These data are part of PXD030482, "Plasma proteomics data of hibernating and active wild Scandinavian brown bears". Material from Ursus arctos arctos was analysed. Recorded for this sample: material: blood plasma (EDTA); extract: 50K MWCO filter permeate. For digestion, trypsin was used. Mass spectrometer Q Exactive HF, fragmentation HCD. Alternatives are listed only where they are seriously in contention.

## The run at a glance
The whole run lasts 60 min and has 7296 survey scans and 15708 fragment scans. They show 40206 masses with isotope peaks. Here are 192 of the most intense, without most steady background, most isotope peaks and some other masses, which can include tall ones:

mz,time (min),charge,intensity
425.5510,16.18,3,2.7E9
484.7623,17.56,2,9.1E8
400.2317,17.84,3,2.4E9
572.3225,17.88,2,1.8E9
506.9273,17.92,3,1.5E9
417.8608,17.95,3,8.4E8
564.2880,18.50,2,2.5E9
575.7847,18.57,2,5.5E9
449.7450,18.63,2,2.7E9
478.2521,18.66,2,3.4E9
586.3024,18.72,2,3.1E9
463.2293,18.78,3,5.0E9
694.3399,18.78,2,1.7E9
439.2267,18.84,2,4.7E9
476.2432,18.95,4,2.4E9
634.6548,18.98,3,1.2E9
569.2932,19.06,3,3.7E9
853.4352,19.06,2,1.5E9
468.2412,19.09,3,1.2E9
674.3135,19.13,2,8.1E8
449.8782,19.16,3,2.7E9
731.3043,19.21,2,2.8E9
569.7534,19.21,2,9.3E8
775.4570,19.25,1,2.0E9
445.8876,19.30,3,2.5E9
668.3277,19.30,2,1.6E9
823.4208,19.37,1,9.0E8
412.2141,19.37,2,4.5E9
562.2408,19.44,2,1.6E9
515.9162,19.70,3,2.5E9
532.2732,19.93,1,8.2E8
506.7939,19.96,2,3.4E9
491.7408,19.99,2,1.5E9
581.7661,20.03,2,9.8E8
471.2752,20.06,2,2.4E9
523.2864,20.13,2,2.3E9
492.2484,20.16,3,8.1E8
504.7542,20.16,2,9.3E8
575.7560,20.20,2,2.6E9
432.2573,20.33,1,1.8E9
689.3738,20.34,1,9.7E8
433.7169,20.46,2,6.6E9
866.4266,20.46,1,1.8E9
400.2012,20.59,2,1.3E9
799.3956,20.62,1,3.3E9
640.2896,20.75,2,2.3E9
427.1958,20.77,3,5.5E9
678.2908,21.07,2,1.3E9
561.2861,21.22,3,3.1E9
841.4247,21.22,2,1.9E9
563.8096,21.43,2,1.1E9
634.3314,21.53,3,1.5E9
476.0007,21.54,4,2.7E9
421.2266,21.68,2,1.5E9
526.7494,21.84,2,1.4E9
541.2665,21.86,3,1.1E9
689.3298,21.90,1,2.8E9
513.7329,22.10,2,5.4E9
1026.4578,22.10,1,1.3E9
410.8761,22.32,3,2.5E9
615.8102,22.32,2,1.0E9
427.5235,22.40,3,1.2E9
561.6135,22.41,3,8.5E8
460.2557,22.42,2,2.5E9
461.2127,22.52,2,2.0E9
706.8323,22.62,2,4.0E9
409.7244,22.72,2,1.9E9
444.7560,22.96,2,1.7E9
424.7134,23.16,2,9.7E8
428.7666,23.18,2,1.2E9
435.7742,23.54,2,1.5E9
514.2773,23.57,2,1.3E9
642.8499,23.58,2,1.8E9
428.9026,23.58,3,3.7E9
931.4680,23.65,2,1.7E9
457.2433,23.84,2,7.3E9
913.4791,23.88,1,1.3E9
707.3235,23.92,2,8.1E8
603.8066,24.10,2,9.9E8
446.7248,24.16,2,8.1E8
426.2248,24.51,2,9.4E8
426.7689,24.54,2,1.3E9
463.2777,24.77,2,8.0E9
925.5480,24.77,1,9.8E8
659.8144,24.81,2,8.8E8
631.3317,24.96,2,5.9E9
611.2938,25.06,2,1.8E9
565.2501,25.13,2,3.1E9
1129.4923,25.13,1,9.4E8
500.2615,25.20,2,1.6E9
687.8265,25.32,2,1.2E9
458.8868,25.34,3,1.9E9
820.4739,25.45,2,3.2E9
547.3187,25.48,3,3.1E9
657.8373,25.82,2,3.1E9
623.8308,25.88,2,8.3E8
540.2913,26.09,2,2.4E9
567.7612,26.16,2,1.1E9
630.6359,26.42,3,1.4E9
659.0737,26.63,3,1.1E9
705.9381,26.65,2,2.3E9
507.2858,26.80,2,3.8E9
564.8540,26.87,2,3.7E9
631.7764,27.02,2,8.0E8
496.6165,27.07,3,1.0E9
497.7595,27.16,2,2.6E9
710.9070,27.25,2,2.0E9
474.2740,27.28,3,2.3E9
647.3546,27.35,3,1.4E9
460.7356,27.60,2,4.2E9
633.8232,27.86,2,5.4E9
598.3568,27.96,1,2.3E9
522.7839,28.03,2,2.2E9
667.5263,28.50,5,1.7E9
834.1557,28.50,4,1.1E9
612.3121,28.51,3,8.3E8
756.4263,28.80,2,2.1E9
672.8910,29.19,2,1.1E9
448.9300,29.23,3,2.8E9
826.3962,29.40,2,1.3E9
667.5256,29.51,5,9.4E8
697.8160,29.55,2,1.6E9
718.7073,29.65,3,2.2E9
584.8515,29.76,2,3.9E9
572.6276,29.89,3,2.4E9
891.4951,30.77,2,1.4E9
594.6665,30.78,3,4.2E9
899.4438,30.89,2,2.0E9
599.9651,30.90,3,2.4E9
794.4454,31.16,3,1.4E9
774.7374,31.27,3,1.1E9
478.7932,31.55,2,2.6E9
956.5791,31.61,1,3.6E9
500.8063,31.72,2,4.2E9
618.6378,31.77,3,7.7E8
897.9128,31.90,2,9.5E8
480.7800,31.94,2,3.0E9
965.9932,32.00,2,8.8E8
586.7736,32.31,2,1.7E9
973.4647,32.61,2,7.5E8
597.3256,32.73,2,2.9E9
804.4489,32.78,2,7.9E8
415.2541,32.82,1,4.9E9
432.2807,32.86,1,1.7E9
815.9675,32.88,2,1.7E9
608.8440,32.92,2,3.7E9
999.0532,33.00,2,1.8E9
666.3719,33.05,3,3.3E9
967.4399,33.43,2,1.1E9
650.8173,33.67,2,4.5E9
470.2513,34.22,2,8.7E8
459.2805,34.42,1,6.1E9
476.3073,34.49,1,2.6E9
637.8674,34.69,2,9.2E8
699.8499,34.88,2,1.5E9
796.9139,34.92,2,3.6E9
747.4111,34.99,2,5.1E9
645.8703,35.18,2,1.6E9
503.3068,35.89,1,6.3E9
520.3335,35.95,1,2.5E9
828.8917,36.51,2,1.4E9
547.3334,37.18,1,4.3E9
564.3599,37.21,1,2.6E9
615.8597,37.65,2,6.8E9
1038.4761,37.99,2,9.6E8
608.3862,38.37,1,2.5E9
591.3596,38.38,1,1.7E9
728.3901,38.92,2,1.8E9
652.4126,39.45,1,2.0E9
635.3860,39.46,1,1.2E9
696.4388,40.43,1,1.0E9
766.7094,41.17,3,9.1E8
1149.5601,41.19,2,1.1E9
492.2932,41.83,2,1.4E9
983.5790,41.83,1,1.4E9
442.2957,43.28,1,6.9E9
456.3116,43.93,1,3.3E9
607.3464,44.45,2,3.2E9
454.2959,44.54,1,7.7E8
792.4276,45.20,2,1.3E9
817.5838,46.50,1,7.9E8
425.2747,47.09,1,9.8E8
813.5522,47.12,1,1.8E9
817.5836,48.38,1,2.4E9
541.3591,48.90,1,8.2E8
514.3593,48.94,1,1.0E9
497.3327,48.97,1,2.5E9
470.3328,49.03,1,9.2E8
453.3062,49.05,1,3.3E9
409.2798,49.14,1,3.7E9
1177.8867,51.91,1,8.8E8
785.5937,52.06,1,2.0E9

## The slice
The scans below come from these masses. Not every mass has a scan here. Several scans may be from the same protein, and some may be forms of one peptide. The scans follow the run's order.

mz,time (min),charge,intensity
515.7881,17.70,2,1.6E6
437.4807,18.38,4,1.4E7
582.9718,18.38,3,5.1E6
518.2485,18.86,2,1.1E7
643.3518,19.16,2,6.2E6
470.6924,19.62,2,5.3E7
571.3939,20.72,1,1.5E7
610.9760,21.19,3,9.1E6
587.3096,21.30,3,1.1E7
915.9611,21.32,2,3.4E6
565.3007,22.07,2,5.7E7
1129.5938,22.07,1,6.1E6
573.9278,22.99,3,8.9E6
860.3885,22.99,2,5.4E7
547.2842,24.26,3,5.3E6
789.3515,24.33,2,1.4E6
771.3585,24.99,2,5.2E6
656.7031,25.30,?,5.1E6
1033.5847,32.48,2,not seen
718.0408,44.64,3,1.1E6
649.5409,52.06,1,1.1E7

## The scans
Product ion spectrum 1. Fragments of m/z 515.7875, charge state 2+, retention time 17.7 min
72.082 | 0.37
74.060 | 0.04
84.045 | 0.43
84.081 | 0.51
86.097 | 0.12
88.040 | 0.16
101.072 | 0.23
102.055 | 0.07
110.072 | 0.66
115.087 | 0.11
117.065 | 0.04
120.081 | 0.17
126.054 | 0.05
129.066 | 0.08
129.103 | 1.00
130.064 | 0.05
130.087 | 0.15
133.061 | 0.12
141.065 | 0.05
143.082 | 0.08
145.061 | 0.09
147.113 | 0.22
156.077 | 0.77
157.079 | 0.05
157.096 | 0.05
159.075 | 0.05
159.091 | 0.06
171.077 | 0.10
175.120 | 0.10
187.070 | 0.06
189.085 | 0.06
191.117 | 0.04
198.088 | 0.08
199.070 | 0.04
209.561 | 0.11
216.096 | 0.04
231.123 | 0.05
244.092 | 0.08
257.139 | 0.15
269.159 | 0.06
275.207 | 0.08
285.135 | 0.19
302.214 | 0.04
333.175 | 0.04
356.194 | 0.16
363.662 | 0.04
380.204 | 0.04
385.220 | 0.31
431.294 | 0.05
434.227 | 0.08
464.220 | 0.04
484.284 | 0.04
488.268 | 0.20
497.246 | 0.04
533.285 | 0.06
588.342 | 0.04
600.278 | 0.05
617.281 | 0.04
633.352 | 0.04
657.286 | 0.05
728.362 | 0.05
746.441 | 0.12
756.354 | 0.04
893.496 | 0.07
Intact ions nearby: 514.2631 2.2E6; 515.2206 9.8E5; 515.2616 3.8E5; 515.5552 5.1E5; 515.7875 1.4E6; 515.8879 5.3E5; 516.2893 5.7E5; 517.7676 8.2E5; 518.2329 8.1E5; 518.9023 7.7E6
Annotation:
147.113 y1
275.207 y2
431.294 y4
633.352 y6
746.441 y7
893.496 y8
285.135 b2
600.278 b5
657.286 b6
756.354 b7
129.103 y1-H2O
130.087 y1-NH3
380.204 b3-H2O
434.227 b8-NH3++
257.139 a2
72.082 imm. V
84.081 imm. K-NH3
86.097 imm. L/I
88.040 imm. D
110.072 imm. H
120.081 imm. F
Call: HFISDGVKK
Est. probability: 99%
Alternatives: -

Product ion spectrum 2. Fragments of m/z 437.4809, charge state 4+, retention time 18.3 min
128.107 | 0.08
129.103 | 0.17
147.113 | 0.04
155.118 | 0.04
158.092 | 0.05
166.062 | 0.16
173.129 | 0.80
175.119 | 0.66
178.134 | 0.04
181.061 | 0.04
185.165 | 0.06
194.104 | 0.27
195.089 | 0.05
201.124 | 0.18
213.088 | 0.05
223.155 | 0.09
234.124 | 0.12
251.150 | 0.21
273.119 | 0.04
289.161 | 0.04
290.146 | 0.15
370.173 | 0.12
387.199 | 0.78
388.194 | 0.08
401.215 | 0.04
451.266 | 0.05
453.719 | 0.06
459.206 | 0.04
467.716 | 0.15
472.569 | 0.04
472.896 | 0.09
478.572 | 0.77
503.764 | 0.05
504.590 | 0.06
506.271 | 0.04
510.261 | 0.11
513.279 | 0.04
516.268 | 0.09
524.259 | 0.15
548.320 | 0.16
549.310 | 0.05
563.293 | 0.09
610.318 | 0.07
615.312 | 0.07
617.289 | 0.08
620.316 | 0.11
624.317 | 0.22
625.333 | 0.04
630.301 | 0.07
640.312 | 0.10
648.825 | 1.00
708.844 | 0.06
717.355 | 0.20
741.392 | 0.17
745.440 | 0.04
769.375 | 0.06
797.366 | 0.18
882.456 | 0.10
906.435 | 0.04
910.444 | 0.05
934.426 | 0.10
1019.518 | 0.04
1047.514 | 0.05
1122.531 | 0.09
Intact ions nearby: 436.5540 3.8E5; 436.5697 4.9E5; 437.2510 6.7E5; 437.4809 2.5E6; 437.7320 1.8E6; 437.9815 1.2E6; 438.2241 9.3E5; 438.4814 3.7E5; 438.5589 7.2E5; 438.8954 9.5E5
Annotation:
175.119 y1
290.146 y2
387.199 y3
194.104 y3++
741.392 y7
506.271 y9++
201.124 b2
158.092 y1-NH3
273.119 y2-NH3
370.173 y3-NH3
717.355 b7-H2O
173.129 a2
Call: TVIYGNSNRPSGIPDR isolated at M+1
Est. probability: 90%
Alternatives: -

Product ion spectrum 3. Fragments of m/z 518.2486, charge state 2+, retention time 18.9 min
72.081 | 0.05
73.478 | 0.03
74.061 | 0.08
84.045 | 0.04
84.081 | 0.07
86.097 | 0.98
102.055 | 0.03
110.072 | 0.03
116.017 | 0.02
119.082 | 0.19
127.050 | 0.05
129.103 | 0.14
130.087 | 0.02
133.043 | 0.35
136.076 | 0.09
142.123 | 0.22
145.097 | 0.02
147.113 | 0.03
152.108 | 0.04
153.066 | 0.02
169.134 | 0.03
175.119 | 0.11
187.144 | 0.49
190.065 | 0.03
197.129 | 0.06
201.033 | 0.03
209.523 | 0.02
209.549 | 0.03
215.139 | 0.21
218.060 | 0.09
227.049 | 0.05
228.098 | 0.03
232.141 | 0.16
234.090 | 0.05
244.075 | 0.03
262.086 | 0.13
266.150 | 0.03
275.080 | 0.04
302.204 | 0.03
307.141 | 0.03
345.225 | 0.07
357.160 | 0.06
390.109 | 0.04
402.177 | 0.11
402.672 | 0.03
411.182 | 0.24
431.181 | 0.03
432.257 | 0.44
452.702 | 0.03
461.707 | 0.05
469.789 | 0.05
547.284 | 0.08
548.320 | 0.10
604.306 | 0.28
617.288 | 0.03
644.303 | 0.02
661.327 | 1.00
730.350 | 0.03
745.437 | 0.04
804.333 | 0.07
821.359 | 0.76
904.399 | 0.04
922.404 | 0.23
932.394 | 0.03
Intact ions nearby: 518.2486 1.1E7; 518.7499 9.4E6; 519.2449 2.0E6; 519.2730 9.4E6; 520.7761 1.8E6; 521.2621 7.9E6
Annotation:
175.119 y1
232.141 y2
345.225 y3
432.257 y4
547.284 y5
604.306 y6
661.327 y7
821.359 y8
411.182 y8++
922.404 y9
461.707 y9++
215.139 b2
644.303 y7-NH3
804.333 y8-NH3
402.177 y8-H2O++
402.672 y8-NH3++
904.399 y9-H2O
452.702 y9-H2O++
197.129 b2-H2O
357.160 b3-H2O
187.144 a2
190.065 internal C[Carbamidomethyl]G-CO
218.060 internal C[Carbamidomethyl]G
234.090 internal TC[Carbamidomethyl]-CO
244.075 internal TC[Carbamidomethyl]-H2O
262.086 internal TC[Carbamidomethyl]
275.080 internal C[Carbamidomethyl]GG
390.109 internal C[Carbamidomethyl]GGN[Deamidated]
74.061 imm. T
86.097 imm. L/I
133.043 imm. C(cam)
Call: ITC[Carbamidomethyl]GGN[Deamidated]SIGR
Est. probability: 99%
Alternatives: -

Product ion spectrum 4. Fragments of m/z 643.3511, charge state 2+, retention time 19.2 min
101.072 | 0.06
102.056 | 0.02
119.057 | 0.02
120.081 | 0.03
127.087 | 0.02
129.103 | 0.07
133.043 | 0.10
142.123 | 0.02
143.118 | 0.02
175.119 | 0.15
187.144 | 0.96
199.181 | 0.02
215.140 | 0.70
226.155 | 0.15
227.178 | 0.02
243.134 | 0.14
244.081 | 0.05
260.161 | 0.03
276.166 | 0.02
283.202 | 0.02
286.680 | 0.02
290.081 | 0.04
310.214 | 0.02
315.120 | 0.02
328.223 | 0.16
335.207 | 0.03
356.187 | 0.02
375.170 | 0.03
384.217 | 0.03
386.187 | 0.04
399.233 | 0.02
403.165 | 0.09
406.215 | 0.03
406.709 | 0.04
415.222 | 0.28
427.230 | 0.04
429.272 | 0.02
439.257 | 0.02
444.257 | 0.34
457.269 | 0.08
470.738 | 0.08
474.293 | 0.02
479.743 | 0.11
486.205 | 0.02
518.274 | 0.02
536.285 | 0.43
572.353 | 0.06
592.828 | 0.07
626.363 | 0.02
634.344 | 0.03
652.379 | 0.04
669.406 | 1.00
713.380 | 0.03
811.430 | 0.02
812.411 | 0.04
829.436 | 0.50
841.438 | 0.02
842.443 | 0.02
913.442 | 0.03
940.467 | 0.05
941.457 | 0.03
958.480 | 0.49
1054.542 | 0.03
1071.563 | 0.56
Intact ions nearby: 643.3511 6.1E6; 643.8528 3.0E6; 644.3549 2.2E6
Annotation:
175.119 y1
276.166 y2
444.257 y4
572.353 y5
286.680 y5++
669.406 y6
335.207 y6++
829.436 y7
415.222 y7++
958.480 y8
479.743 y8++
1071.563 y9
536.285 y9++
592.828 y10++
215.140 b2
328.223 b3
457.269 b4
842.443 b7
427.230 y4-NH3
652.379 y6-NH3
811.430 y7-H2O
812.411 y7-NH3
406.215 y7-H2O++
406.709 y7-NH3++
940.467 y8-H2O
941.457 y8-NH3
470.738 y8-H2O++
1054.542 y9-NH3
310.214 b3-H2O
439.257 b4-H2O
187.144 a2
429.272 a4
634.344 parent-H2O++
199.181 internal IL-CO
226.155 internal PK
227.178 internal IL
243.134 internal LE
290.081 internal EC[Carbamidomethyl]
386.187 internal C[Carbamidomethyl]PK
403.165 internal LEC[Carbamidomethyl]
102.056 imm. E
133.043 imm. C(cam)
Call: TILEC[Carbamidomethyl]PKPATR
Est. probability: 99%
Alternatives: -

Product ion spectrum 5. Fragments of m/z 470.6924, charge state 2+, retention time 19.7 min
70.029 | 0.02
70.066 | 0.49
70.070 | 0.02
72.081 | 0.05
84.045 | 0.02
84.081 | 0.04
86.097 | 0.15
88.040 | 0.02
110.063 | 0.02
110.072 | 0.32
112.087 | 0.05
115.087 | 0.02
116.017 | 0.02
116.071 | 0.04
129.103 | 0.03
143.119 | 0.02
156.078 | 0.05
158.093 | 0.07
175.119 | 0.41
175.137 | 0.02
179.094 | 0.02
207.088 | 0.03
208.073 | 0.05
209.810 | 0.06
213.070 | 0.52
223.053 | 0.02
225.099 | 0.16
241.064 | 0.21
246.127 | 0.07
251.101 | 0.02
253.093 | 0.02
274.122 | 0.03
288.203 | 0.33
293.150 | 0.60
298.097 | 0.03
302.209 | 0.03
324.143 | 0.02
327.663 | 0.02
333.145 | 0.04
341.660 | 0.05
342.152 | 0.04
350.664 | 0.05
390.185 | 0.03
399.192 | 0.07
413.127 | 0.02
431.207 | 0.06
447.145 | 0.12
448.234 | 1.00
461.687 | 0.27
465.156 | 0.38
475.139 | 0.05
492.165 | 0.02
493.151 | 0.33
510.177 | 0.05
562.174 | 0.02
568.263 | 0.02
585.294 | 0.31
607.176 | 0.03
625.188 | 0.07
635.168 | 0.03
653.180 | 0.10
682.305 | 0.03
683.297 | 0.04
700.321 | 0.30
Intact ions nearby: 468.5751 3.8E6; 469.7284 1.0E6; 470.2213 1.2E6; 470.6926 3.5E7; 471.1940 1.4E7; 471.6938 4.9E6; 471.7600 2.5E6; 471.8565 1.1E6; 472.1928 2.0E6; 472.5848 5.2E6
Annotation:
175.119 y1
288.203 y2
448.234 y3
493.151 b4
653.180 b5
158.093 y1-NH3
431.207 y3-NH3
475.139 b4-H2O
635.168 b5-H2O
465.156 a4
625.188 a5
461.687 parent-H2O++
86.097 imm. L/I
112.087 imm. R-NH3
Call: C[Carbamidomethyl]TC[Carbamidomethyl]AC[Carbamidomethyl]IR
Est. probability: 50%
Alternatives: another sequence or form, 50%

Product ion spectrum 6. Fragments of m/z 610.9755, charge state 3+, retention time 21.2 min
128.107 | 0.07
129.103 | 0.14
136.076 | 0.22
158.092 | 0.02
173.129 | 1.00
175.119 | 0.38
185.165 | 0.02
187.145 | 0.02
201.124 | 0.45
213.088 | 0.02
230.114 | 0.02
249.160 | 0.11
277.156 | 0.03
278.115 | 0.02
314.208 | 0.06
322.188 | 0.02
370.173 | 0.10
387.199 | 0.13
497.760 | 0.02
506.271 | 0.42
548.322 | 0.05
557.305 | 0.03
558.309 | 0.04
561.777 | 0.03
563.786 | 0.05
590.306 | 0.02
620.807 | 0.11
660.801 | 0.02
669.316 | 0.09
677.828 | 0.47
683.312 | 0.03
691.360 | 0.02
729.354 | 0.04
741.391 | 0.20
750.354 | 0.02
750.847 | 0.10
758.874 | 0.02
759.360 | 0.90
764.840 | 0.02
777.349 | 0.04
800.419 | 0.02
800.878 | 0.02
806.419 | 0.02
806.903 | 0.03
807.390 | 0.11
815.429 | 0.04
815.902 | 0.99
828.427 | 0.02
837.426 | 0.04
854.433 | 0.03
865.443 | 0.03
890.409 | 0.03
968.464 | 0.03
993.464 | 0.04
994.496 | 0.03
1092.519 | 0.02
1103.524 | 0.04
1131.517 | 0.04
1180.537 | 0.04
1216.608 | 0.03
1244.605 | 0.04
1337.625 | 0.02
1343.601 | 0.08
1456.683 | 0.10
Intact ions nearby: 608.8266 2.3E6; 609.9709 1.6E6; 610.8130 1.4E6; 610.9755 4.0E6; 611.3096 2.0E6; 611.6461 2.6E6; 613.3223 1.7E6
Annotation:
175.119 y1
387.199 y3
557.305 y5
741.391 y7
506.271 y9++
563.786 y10++
620.807 y11++
677.828 y12++
759.360 y13++
815.902 y14++
865.443 y15++
201.124 b2
314.208 b3
158.092 y1-NH3
370.173 y3-NH3
497.760 y9-NH3++
1337.625 y12-NH3
669.316 y12-NH3++
750.354 y13-H2O++
750.847 y13-NH3++
806.903 y14-H2O++
807.390 y14-NH3++
173.129 a2
213.088 internal PD
249.160 internal IY-CO
277.156 internal IY
278.115 internal YN
136.076 imm. Y
Call: TVIYNNN[Deamidated]NRPSGIPDR
Est. probability: 98%
Alternatives: -

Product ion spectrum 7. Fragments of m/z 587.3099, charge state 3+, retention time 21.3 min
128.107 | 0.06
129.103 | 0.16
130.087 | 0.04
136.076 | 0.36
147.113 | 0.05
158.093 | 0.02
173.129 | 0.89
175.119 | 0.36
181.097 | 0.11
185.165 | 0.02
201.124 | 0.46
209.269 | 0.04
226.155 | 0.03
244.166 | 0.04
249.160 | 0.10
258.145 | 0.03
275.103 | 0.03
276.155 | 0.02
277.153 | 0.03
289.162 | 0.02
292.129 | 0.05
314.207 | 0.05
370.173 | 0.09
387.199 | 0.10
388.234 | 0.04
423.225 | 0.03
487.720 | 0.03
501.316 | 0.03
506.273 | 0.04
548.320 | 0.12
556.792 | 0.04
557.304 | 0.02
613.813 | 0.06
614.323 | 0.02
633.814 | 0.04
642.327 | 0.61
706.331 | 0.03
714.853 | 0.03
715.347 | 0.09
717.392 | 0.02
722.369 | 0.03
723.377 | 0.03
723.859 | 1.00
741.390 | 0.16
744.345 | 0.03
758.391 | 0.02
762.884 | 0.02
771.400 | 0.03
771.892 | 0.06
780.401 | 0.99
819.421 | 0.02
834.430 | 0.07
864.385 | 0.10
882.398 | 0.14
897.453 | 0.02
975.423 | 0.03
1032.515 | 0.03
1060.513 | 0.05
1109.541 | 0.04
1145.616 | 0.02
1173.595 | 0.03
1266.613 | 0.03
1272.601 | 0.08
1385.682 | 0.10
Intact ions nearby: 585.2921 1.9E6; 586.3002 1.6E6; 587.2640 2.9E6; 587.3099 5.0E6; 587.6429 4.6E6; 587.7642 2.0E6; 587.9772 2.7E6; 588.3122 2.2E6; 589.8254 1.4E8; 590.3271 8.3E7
Annotation:
175.119 y1
387.199 y3
557.304 y5
741.390 y7
556.792 y10++
613.813 y11++
642.327 y12++
723.859 y13++
780.401 y14++
201.124 b2
314.207 b3
158.093 y1-NH3
370.173 y3-NH3
723.377 y7-H2O
1266.613 y12-NH3
633.814 y12-NH3++
714.853 y13-H2O++
715.347 y13-NH3++
771.400 y14-H2O++
771.892 y14-NH3++
173.129 a2
249.160 internal IY-CO
258.145 internal SGI
277.153 internal IY
136.076 imm. Y
Call: TVIYGNSNR[Methyl]PSGIPDR
Est. probability: 75%
Alternatives: another sequence or form, 25%

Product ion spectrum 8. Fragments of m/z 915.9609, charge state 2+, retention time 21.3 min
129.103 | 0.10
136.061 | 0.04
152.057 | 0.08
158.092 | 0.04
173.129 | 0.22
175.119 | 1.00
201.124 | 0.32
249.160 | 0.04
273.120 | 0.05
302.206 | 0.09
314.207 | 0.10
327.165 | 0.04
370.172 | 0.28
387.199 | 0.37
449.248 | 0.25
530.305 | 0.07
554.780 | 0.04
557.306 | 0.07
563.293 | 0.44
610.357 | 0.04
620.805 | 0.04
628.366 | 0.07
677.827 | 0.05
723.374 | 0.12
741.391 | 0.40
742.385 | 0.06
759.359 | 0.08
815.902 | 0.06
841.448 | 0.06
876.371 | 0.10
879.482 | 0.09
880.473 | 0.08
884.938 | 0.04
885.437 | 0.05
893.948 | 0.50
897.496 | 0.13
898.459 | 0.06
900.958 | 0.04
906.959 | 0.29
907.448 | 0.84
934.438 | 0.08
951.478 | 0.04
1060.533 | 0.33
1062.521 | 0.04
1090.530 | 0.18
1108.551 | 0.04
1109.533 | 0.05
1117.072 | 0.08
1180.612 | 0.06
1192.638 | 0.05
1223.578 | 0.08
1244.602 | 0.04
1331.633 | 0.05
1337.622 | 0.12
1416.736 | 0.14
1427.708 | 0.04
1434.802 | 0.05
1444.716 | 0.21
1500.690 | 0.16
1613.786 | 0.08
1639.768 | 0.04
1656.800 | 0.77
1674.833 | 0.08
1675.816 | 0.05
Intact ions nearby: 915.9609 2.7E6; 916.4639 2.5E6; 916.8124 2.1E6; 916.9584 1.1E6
Same neutral mass as scan 6, at another charge and at about the same time. A modification may sit on another residue here, which would move the fragments between the two sites. The peaks in common include that scan's y1, y3, y5, y7, y11++, y12++, y13++ and y14++.
Annotation:
175.119 y1
387.199 y3
557.306 y5
741.391 y7
897.496 y8
449.248 y8++
620.805 y11++
677.827 y12++
759.359 y13++
815.902 y14++
201.124 b2
314.207 b3
1090.530 b9
1331.633 b12
1444.716 b13
1656.800 b15
158.092 y1-NH3
273.120 y2-NH3
370.172 y3-NH3
723.374 y7-H2O
879.482 y8-H2O
880.473 y8-NH3
1108.551 y10-H2O
1109.533 y10-NH3
554.780 y10-H2O++
1223.578 y11-NH3
1337.622 y12-NH3
1500.690 y13-NH3
1639.768 b15-NH3
173.129 a2
906.959 parent-H2O++
907.448 parent-NH3++
Call: TVIYNNNN[Deamidated]RPSGIPDR
Est. probability: 90%
Alternatives: TVIYNN[Deamidated]NNRPSGIPDR, 10%

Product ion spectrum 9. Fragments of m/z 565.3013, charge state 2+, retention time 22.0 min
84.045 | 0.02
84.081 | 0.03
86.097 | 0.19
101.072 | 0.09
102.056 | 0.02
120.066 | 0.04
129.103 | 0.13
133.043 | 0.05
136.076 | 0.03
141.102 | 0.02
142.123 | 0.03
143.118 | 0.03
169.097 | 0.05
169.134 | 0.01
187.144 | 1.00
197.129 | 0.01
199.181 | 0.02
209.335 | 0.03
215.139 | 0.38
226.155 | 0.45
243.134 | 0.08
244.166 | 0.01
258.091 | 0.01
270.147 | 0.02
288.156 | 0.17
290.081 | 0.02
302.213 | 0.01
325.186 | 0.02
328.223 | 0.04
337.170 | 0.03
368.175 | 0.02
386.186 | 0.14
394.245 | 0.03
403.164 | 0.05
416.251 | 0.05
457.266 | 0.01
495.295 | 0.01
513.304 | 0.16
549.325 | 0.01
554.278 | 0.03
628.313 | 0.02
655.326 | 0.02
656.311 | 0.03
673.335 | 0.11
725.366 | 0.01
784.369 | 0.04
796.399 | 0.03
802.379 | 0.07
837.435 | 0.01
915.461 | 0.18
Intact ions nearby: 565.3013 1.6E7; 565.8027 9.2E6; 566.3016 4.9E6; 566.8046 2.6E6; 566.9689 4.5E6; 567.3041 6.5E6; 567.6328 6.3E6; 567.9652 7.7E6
Compared with scan 4, the neutral mass is about 156.10 Da lighter. The peaks in common include that scan's b2, b3 and b4. Moved by the same mass: that scan's y2 to 120.066 (y1 here), y4 to 288.156 (y3 here), y5 to 416.251 (y4 here), y6 to 513.304 (y5 here), y7 to 673.335 (y6 here).
Annotation:
120.066 y1
288.156 y3
416.251 y4
513.304 y5
673.335 y6
337.170 y6++
802.379 y7
915.461 y8
215.139 b2
328.223 b3
457.266 b4
102.056 y1-H2O
270.147 y3-H2O
495.295 y5-H2O
655.326 y6-H2O
656.311 y6-NH3
784.369 y7-H2O
197.129 b2-H2O
187.144 a2
141.102 internal PA-CO
169.097 internal PA
226.155 internal PK
243.134 internal LE
258.091 internal C[Carbamidomethyl]P
290.081 internal EC[Carbamidomethyl]
386.186 internal C[Carbamidomethyl]PK
394.245 internal PKPA
403.164 internal LEC[Carbamidomethyl]
84.045 imm. E-H2O
84.081 imm. K-NH3
86.097 imm. L/I
133.043 imm. C(cam)
Call: TILEC[Carbamidomethyl]PKPAT
Est. probability: 99%
Alternatives: -

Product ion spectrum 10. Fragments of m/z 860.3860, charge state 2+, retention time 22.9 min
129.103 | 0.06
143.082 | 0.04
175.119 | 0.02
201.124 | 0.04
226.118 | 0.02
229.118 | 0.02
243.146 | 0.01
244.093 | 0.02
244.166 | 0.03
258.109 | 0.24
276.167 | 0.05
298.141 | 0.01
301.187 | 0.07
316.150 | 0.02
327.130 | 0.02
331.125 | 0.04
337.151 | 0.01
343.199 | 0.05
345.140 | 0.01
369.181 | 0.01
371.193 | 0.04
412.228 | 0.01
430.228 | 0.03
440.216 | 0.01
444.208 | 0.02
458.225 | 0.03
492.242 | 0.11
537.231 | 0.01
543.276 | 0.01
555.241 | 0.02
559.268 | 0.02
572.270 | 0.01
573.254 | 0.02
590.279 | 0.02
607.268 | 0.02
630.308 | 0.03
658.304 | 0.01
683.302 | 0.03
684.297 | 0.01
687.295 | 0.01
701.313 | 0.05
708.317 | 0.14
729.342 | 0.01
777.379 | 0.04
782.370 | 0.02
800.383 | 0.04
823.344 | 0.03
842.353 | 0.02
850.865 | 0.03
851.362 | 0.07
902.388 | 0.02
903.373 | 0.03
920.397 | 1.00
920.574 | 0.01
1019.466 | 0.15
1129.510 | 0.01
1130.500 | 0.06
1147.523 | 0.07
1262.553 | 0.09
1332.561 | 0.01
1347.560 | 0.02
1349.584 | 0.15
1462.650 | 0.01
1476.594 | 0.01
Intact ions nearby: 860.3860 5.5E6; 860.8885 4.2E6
Annotation:
175.119 y1
276.167 y2
492.242 y4
607.268 y5
708.317 y6
823.344 y7
920.397 y8
1019.466 y9
1147.523 y10
1262.553 y11
1349.584 y12
143.082 b2
258.109 b3
371.193 b4
458.225 b5
573.254 b6
701.313 b7
800.383 b8
902.388 y8-H2O
903.373 y8-NH3
1129.510 y10-H2O
1130.500 y10-NH3
1332.561 y12-NH3
440.216 b5-H2O
555.241 b6-H2O
683.302 b7-H2O
782.370 b8-H2O
343.199 a4
430.228 a5
201.124 internal LS
229.118 internal DL
244.093 internal DQ
298.141 internal DLS-H2O
316.150 internal DLS
331.125 internal SDQ
444.208 internal LSDQ
Call: AADLSDQVPDTDSETR
Est. probability: 99%
Alternatives: -

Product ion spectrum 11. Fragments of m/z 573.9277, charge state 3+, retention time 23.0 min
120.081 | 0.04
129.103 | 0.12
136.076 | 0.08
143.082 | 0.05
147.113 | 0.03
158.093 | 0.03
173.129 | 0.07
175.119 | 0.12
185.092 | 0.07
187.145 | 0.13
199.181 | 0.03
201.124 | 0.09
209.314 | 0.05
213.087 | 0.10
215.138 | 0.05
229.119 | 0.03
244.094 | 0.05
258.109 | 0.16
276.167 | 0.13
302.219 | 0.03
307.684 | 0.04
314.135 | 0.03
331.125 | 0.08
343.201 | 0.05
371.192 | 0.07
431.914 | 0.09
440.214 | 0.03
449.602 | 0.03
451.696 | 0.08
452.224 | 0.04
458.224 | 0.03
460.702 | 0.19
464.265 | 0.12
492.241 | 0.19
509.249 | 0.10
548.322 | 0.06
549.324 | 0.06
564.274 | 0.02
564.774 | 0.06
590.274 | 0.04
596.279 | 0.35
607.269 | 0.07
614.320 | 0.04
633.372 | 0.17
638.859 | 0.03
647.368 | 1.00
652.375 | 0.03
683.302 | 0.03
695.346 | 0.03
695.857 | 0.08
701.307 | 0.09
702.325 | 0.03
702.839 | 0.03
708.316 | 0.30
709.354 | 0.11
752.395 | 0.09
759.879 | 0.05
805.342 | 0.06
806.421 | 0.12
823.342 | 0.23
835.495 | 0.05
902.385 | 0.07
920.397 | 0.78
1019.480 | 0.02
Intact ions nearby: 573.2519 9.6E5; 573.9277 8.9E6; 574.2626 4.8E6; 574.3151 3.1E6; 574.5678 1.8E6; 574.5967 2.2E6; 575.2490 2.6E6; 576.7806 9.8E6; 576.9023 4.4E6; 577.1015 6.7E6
Same neutral mass as scan 10, at another charge and at about the same time. Recurring here: scan 10's b7, y1, y2, y4, y5, y6, y7 and y8.
Annotation:
175.119 y1
276.167 y2
492.241 y4
607.269 y5
708.316 y6
823.342 y7
920.397 y8
460.702 y8++
143.082 b2
258.109 b3
371.192 b4
458.224 b5
701.307 b7
158.093 y1-NH3
902.385 y8-H2O
451.696 y8-H2O++
440.214 b5-H2O
683.302 b7-H2O
173.129 internal LS-CO
185.092 internal PD-CO
201.124 internal LS
213.087 internal PD
229.119 internal DL
244.094 internal DQ
314.135 internal PDT
331.125 internal SDQ
Call: AADLSDQVPDTDSETR
Est. probability: 99%
Alternatives: -

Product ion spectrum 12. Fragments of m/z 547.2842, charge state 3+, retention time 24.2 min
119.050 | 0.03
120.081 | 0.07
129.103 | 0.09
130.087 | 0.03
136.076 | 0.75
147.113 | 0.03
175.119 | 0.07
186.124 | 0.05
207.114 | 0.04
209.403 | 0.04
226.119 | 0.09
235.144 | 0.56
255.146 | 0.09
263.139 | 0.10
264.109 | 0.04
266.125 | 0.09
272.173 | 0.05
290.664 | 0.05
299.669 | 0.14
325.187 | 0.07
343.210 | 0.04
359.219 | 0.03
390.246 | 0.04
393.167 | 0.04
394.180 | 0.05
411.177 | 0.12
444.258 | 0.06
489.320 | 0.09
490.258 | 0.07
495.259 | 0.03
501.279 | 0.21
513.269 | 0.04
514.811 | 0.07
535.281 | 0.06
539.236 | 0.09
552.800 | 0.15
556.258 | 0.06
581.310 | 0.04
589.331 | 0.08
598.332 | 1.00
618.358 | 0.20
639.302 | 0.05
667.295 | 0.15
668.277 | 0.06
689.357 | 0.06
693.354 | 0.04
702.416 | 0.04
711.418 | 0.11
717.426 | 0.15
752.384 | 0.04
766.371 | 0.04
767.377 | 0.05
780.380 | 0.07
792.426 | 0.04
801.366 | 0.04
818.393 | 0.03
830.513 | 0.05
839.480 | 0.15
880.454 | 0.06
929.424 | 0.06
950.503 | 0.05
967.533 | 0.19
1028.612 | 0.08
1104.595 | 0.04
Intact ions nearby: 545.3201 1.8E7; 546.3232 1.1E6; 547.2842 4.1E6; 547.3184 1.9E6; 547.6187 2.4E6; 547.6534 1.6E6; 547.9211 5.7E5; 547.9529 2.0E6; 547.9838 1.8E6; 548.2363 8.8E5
Annotation:
175.119 y1
272.173 y2
343.210 y3
444.258 y4
501.279 y5
598.332 y6
299.669 y6++
711.418 y7
839.480 y8
967.533 y9
1104.595 y10
552.800 y10++
689.357 y12++
263.139 b2
801.366 b6
929.424 b7
255.146 y2-NH3
581.310 y6-NH3
290.664 y6-H2O++
950.503 y9-NH3
235.144 a2
266.125 internal HQ
393.167 internal SWH-H2O
411.177 internal SWH
539.236 internal SWHQ
136.076 imm. Y
Call: YVSWHQQLPGTAPR
Est. probability: 99%
Alternatives: -

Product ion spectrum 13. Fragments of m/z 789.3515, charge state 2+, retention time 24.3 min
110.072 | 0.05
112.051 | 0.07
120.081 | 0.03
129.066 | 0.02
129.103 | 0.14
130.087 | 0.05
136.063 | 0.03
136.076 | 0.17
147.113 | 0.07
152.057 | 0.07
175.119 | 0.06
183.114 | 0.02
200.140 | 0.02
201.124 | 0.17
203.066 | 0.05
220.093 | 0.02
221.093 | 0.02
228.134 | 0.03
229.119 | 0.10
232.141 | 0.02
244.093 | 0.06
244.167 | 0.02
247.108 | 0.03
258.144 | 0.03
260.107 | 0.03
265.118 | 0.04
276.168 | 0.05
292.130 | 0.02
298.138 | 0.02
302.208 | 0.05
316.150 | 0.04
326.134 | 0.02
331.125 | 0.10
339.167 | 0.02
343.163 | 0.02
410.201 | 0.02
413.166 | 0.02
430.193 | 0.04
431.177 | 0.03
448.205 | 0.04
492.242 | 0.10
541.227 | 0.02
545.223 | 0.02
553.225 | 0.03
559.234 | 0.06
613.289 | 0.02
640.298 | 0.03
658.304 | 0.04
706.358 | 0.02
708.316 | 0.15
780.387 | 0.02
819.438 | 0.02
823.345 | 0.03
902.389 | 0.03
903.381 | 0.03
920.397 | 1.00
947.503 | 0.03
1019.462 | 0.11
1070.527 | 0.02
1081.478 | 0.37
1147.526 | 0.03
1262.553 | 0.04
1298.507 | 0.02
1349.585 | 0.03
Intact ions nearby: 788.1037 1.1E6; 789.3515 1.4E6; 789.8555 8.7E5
Compared with scan 10, the neutral mass is about 142.07 Da lighter. Recurring here: that scan's y4, y6, y7, y8, y9, y10, y11 and y12. Moved by the same mass: that scan's b4 to 229.119 (b2 here), b5 to 316.150 (b3 here), b6 to 431.177 (b4 here), b7 to 559.234 (b5 here), b8 to 658.304 (b6 here).
Annotation:
175.119 y1
276.168 y2
492.242 y4
708.316 y6
823.345 y7
920.397 y8
1019.462 y9
1147.526 y10
1262.553 y11
1349.585 y12
229.119 b2
316.150 b3
431.177 b4
559.234 b5
658.304 b6
902.389 y8-H2O
298.138 b3-H2O
413.166 b4-H2O
541.227 b5-H2O
640.298 b6-H2O
201.124 a2
200.140 internal QV-CO
203.066 internal SD
228.134 internal QV
244.093 internal DQ
331.125 internal SDQ
343.163 internal DQV
430.193 internal SDQV
Call: DLSDQVPDTDSETR
Est. probability: 99%
Alternatives: -

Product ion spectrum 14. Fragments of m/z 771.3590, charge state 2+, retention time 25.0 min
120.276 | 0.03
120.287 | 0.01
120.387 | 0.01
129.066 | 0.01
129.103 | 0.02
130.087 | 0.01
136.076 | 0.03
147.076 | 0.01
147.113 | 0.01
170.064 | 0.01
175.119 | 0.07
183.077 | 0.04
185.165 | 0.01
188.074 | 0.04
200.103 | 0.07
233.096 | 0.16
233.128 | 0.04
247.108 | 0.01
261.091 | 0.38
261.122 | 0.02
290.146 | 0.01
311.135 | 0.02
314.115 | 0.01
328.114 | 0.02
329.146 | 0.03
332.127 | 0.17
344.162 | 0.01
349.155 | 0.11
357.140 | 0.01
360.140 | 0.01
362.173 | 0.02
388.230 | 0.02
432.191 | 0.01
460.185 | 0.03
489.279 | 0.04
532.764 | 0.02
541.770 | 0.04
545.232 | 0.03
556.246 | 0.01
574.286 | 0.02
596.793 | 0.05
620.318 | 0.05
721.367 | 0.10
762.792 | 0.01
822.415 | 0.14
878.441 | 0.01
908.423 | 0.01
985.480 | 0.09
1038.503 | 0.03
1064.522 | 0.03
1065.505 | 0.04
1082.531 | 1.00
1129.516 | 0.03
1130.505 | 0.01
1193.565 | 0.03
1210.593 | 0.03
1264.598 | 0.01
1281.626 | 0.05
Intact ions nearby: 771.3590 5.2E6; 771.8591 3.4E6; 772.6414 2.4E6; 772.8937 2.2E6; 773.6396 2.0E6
Annotation:
175.119 y1
388.230 y3
489.279 y4
620.318 y5
721.367 y6
822.415 y7
985.480 y8
1082.531 y9
541.770 y9++
1210.593 y10
1281.626 y11
261.091 b2
332.127 b3
460.185 b4
1064.522 y9-H2O
1065.505 y9-NH3
532.764 y9-H2O++
1193.565 y10-NH3
596.793 y10-H2O++
1264.598 y11-NH3
314.115 b3-H2O
233.096 a2
432.191 a4
200.103 internal AQ
233.128 internal PY-CO
261.122 internal PY
311.135 internal EAQ-H2O
329.146 internal EAQ
344.162 internal PYT-H2O
362.173 internal PYT
136.076 imm. Y
Call: MEAQPYTTMTNVR
Est. probability: 99%
Alternatives: -

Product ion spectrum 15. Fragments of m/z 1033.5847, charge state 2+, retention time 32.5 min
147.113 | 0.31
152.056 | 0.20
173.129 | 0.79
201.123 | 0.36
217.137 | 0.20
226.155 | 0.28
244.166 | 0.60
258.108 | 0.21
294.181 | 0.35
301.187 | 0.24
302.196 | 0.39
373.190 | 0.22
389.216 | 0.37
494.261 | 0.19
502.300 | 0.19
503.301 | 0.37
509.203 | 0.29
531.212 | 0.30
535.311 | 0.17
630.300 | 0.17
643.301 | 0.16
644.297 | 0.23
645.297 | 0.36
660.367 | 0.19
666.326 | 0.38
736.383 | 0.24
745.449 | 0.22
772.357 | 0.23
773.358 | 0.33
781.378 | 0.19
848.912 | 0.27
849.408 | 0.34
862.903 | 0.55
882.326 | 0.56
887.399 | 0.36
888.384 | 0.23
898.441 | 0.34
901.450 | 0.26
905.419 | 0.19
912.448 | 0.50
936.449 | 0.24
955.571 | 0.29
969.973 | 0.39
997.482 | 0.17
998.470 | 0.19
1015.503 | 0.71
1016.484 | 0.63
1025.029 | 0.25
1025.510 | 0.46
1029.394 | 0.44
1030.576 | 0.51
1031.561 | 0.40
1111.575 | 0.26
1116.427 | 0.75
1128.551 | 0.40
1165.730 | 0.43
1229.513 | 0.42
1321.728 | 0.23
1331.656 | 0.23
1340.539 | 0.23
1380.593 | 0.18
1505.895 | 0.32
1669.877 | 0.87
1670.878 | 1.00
Annotation:
147.113 y1
535.311 y5
745.449 y7
955.571 y9
1165.730 y11
1505.895 y14
901.450 b8
1111.575 b10
1321.728 b12
Call: LTMNTPKDPLPLPITVSTK
Est. probability: 90%
Alternatives: -

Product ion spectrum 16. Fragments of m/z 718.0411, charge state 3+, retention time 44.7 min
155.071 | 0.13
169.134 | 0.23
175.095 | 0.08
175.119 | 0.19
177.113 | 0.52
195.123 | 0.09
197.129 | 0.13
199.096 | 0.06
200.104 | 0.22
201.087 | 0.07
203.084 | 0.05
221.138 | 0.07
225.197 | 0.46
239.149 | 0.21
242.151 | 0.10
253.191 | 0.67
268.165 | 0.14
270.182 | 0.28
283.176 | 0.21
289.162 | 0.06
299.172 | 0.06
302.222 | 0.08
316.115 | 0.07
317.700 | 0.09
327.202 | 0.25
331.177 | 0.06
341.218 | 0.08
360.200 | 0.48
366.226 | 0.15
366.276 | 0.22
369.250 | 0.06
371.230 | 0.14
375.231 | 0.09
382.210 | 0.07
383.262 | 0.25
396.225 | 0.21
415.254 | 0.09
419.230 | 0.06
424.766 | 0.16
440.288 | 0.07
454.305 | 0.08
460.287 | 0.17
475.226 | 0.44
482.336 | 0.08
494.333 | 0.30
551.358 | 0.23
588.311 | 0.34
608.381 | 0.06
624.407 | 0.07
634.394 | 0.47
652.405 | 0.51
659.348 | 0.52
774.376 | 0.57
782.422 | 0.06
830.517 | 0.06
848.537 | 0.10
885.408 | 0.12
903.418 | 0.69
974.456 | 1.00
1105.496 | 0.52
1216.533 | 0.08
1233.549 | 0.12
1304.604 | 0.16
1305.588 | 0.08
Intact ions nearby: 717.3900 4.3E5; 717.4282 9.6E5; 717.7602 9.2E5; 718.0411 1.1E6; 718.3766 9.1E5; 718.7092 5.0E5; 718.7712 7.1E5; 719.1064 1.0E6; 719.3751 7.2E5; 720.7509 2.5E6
Annotation:
175.119 y1
289.162 y2
360.200 y3
475.226 y4
588.311 y5
659.348 y6
774.376 y7
903.418 y8
974.456 y9
1105.496 y10
1233.549 y11
1304.604 y12
253.191 b2
366.276 b3
494.333 b4
551.358 b5
652.405 b6
885.408 y8-H2O
1216.533 y11-NH3
634.394 b6-H2O
830.517 b8-H2O
225.197 a2
624.407 a6
169.134 internal PV-CO
197.129 internal PV
200.104 internal AQ
201.087 internal AE
203.084 internal MA
242.151 internal LQ
268.165 internal PVA
299.172 internal LQG
316.115 internal AED
396.225 internal PVAQ
Call: [Delta:H(2)C(2)]-ILLQGTPVAQMAEDAIDANR
Est. probability: 85%
Alternatives: another sequence or form, 15%

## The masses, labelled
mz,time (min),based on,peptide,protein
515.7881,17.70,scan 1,HFISDGVKK,Complement C3 (A0A8M1FPW0)
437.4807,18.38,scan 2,TVIYGNSNRPSGIPDR isolated at M+1,Ig-like domain-containing protein (A0A452QF72)
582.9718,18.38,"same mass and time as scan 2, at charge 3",TVIYGNSNRPSGIPDR isolated at M+1,Ig-like domain-containing protein (A0A452QF72)
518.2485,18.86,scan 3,ITC[Carbamidomethyl]GGN[Deamidated]SIGR,Ig-like domain-containing protein (A0A452SX96)
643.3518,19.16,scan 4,TILEC[Carbamidomethyl]PKPATR,Complement C3 (A0A8M1FPW0)
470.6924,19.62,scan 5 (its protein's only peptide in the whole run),C[Carbamidomethyl]TC[Carbamidomethyl]AC[Carbamidomethyl]IR (only a guess),"Protein kish (A0A452QEM4), if the peptide is right (rests on one peptide)"
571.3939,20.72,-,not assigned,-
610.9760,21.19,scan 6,TVIYNNN[Deamidated]NRPSGIPDR,Ig-like domain-containing protein (A0A452TR36)
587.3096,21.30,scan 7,TVIYGNSNR[Methyl]PSGIPDR (uncertain),"Ig-like domain-containing protein (A0A452QF72), if the peptide is right"
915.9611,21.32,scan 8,TVIYNNNN[Deamidated]RPSGIPDR (site uncertain),Ig-like domain-containing protein (A0A452TR36)
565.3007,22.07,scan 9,TILEC[Carbamidomethyl]PKPAT,Complement C3 (A0A8M1FPW0)
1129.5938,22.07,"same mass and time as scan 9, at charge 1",TILEC[Carbamidomethyl]PKPAT,Complement C3 (A0A8M1FPW0)
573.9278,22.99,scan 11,AADLSDQVPDTDSETR,Complement C3 (A0A8M1FPW0)
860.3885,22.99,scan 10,AADLSDQVPDTDSETR,Complement C3 (A0A8M1FPW0)
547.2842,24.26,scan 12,YVSWHQQLPGTAPR,Ig-like domain-containing protein (A0A452QF72)
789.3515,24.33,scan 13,DLSDQVPDTDSETR,Complement C3 (A0A8M1FPW0)
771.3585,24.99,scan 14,MEAQPYTTMTNVR,Complement C3 (A0A8M1FPW0)
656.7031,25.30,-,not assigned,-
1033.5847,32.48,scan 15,LTMNTPKDPLPLPITVSTK,Complement C3 (A0A8M1FPW0)
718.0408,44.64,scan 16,[Delta:H(2)C(2)]-ILLQGTPVAQMAEDAIDANR,Complement C3 (A0A8M1FPW0)
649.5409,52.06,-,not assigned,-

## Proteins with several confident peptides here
- Scans 1, 4, 9, 10, 11, 13, 14, 15 and 16: 8 peptides of Complement C3 (C3, A0A8M1FPW0, Ursus maritimus). These scans cover residues 408-426, 440-452, 657-667, 920-928 and 965-1000 of its 1663 residues.
- Scans 2 and 12: 2 peptides of Ig-like domain-containing protein (A0A452QF72, Ursus americanus). These scans cover residues 34-63 of its 105 residues. Scan 7 may belong here too.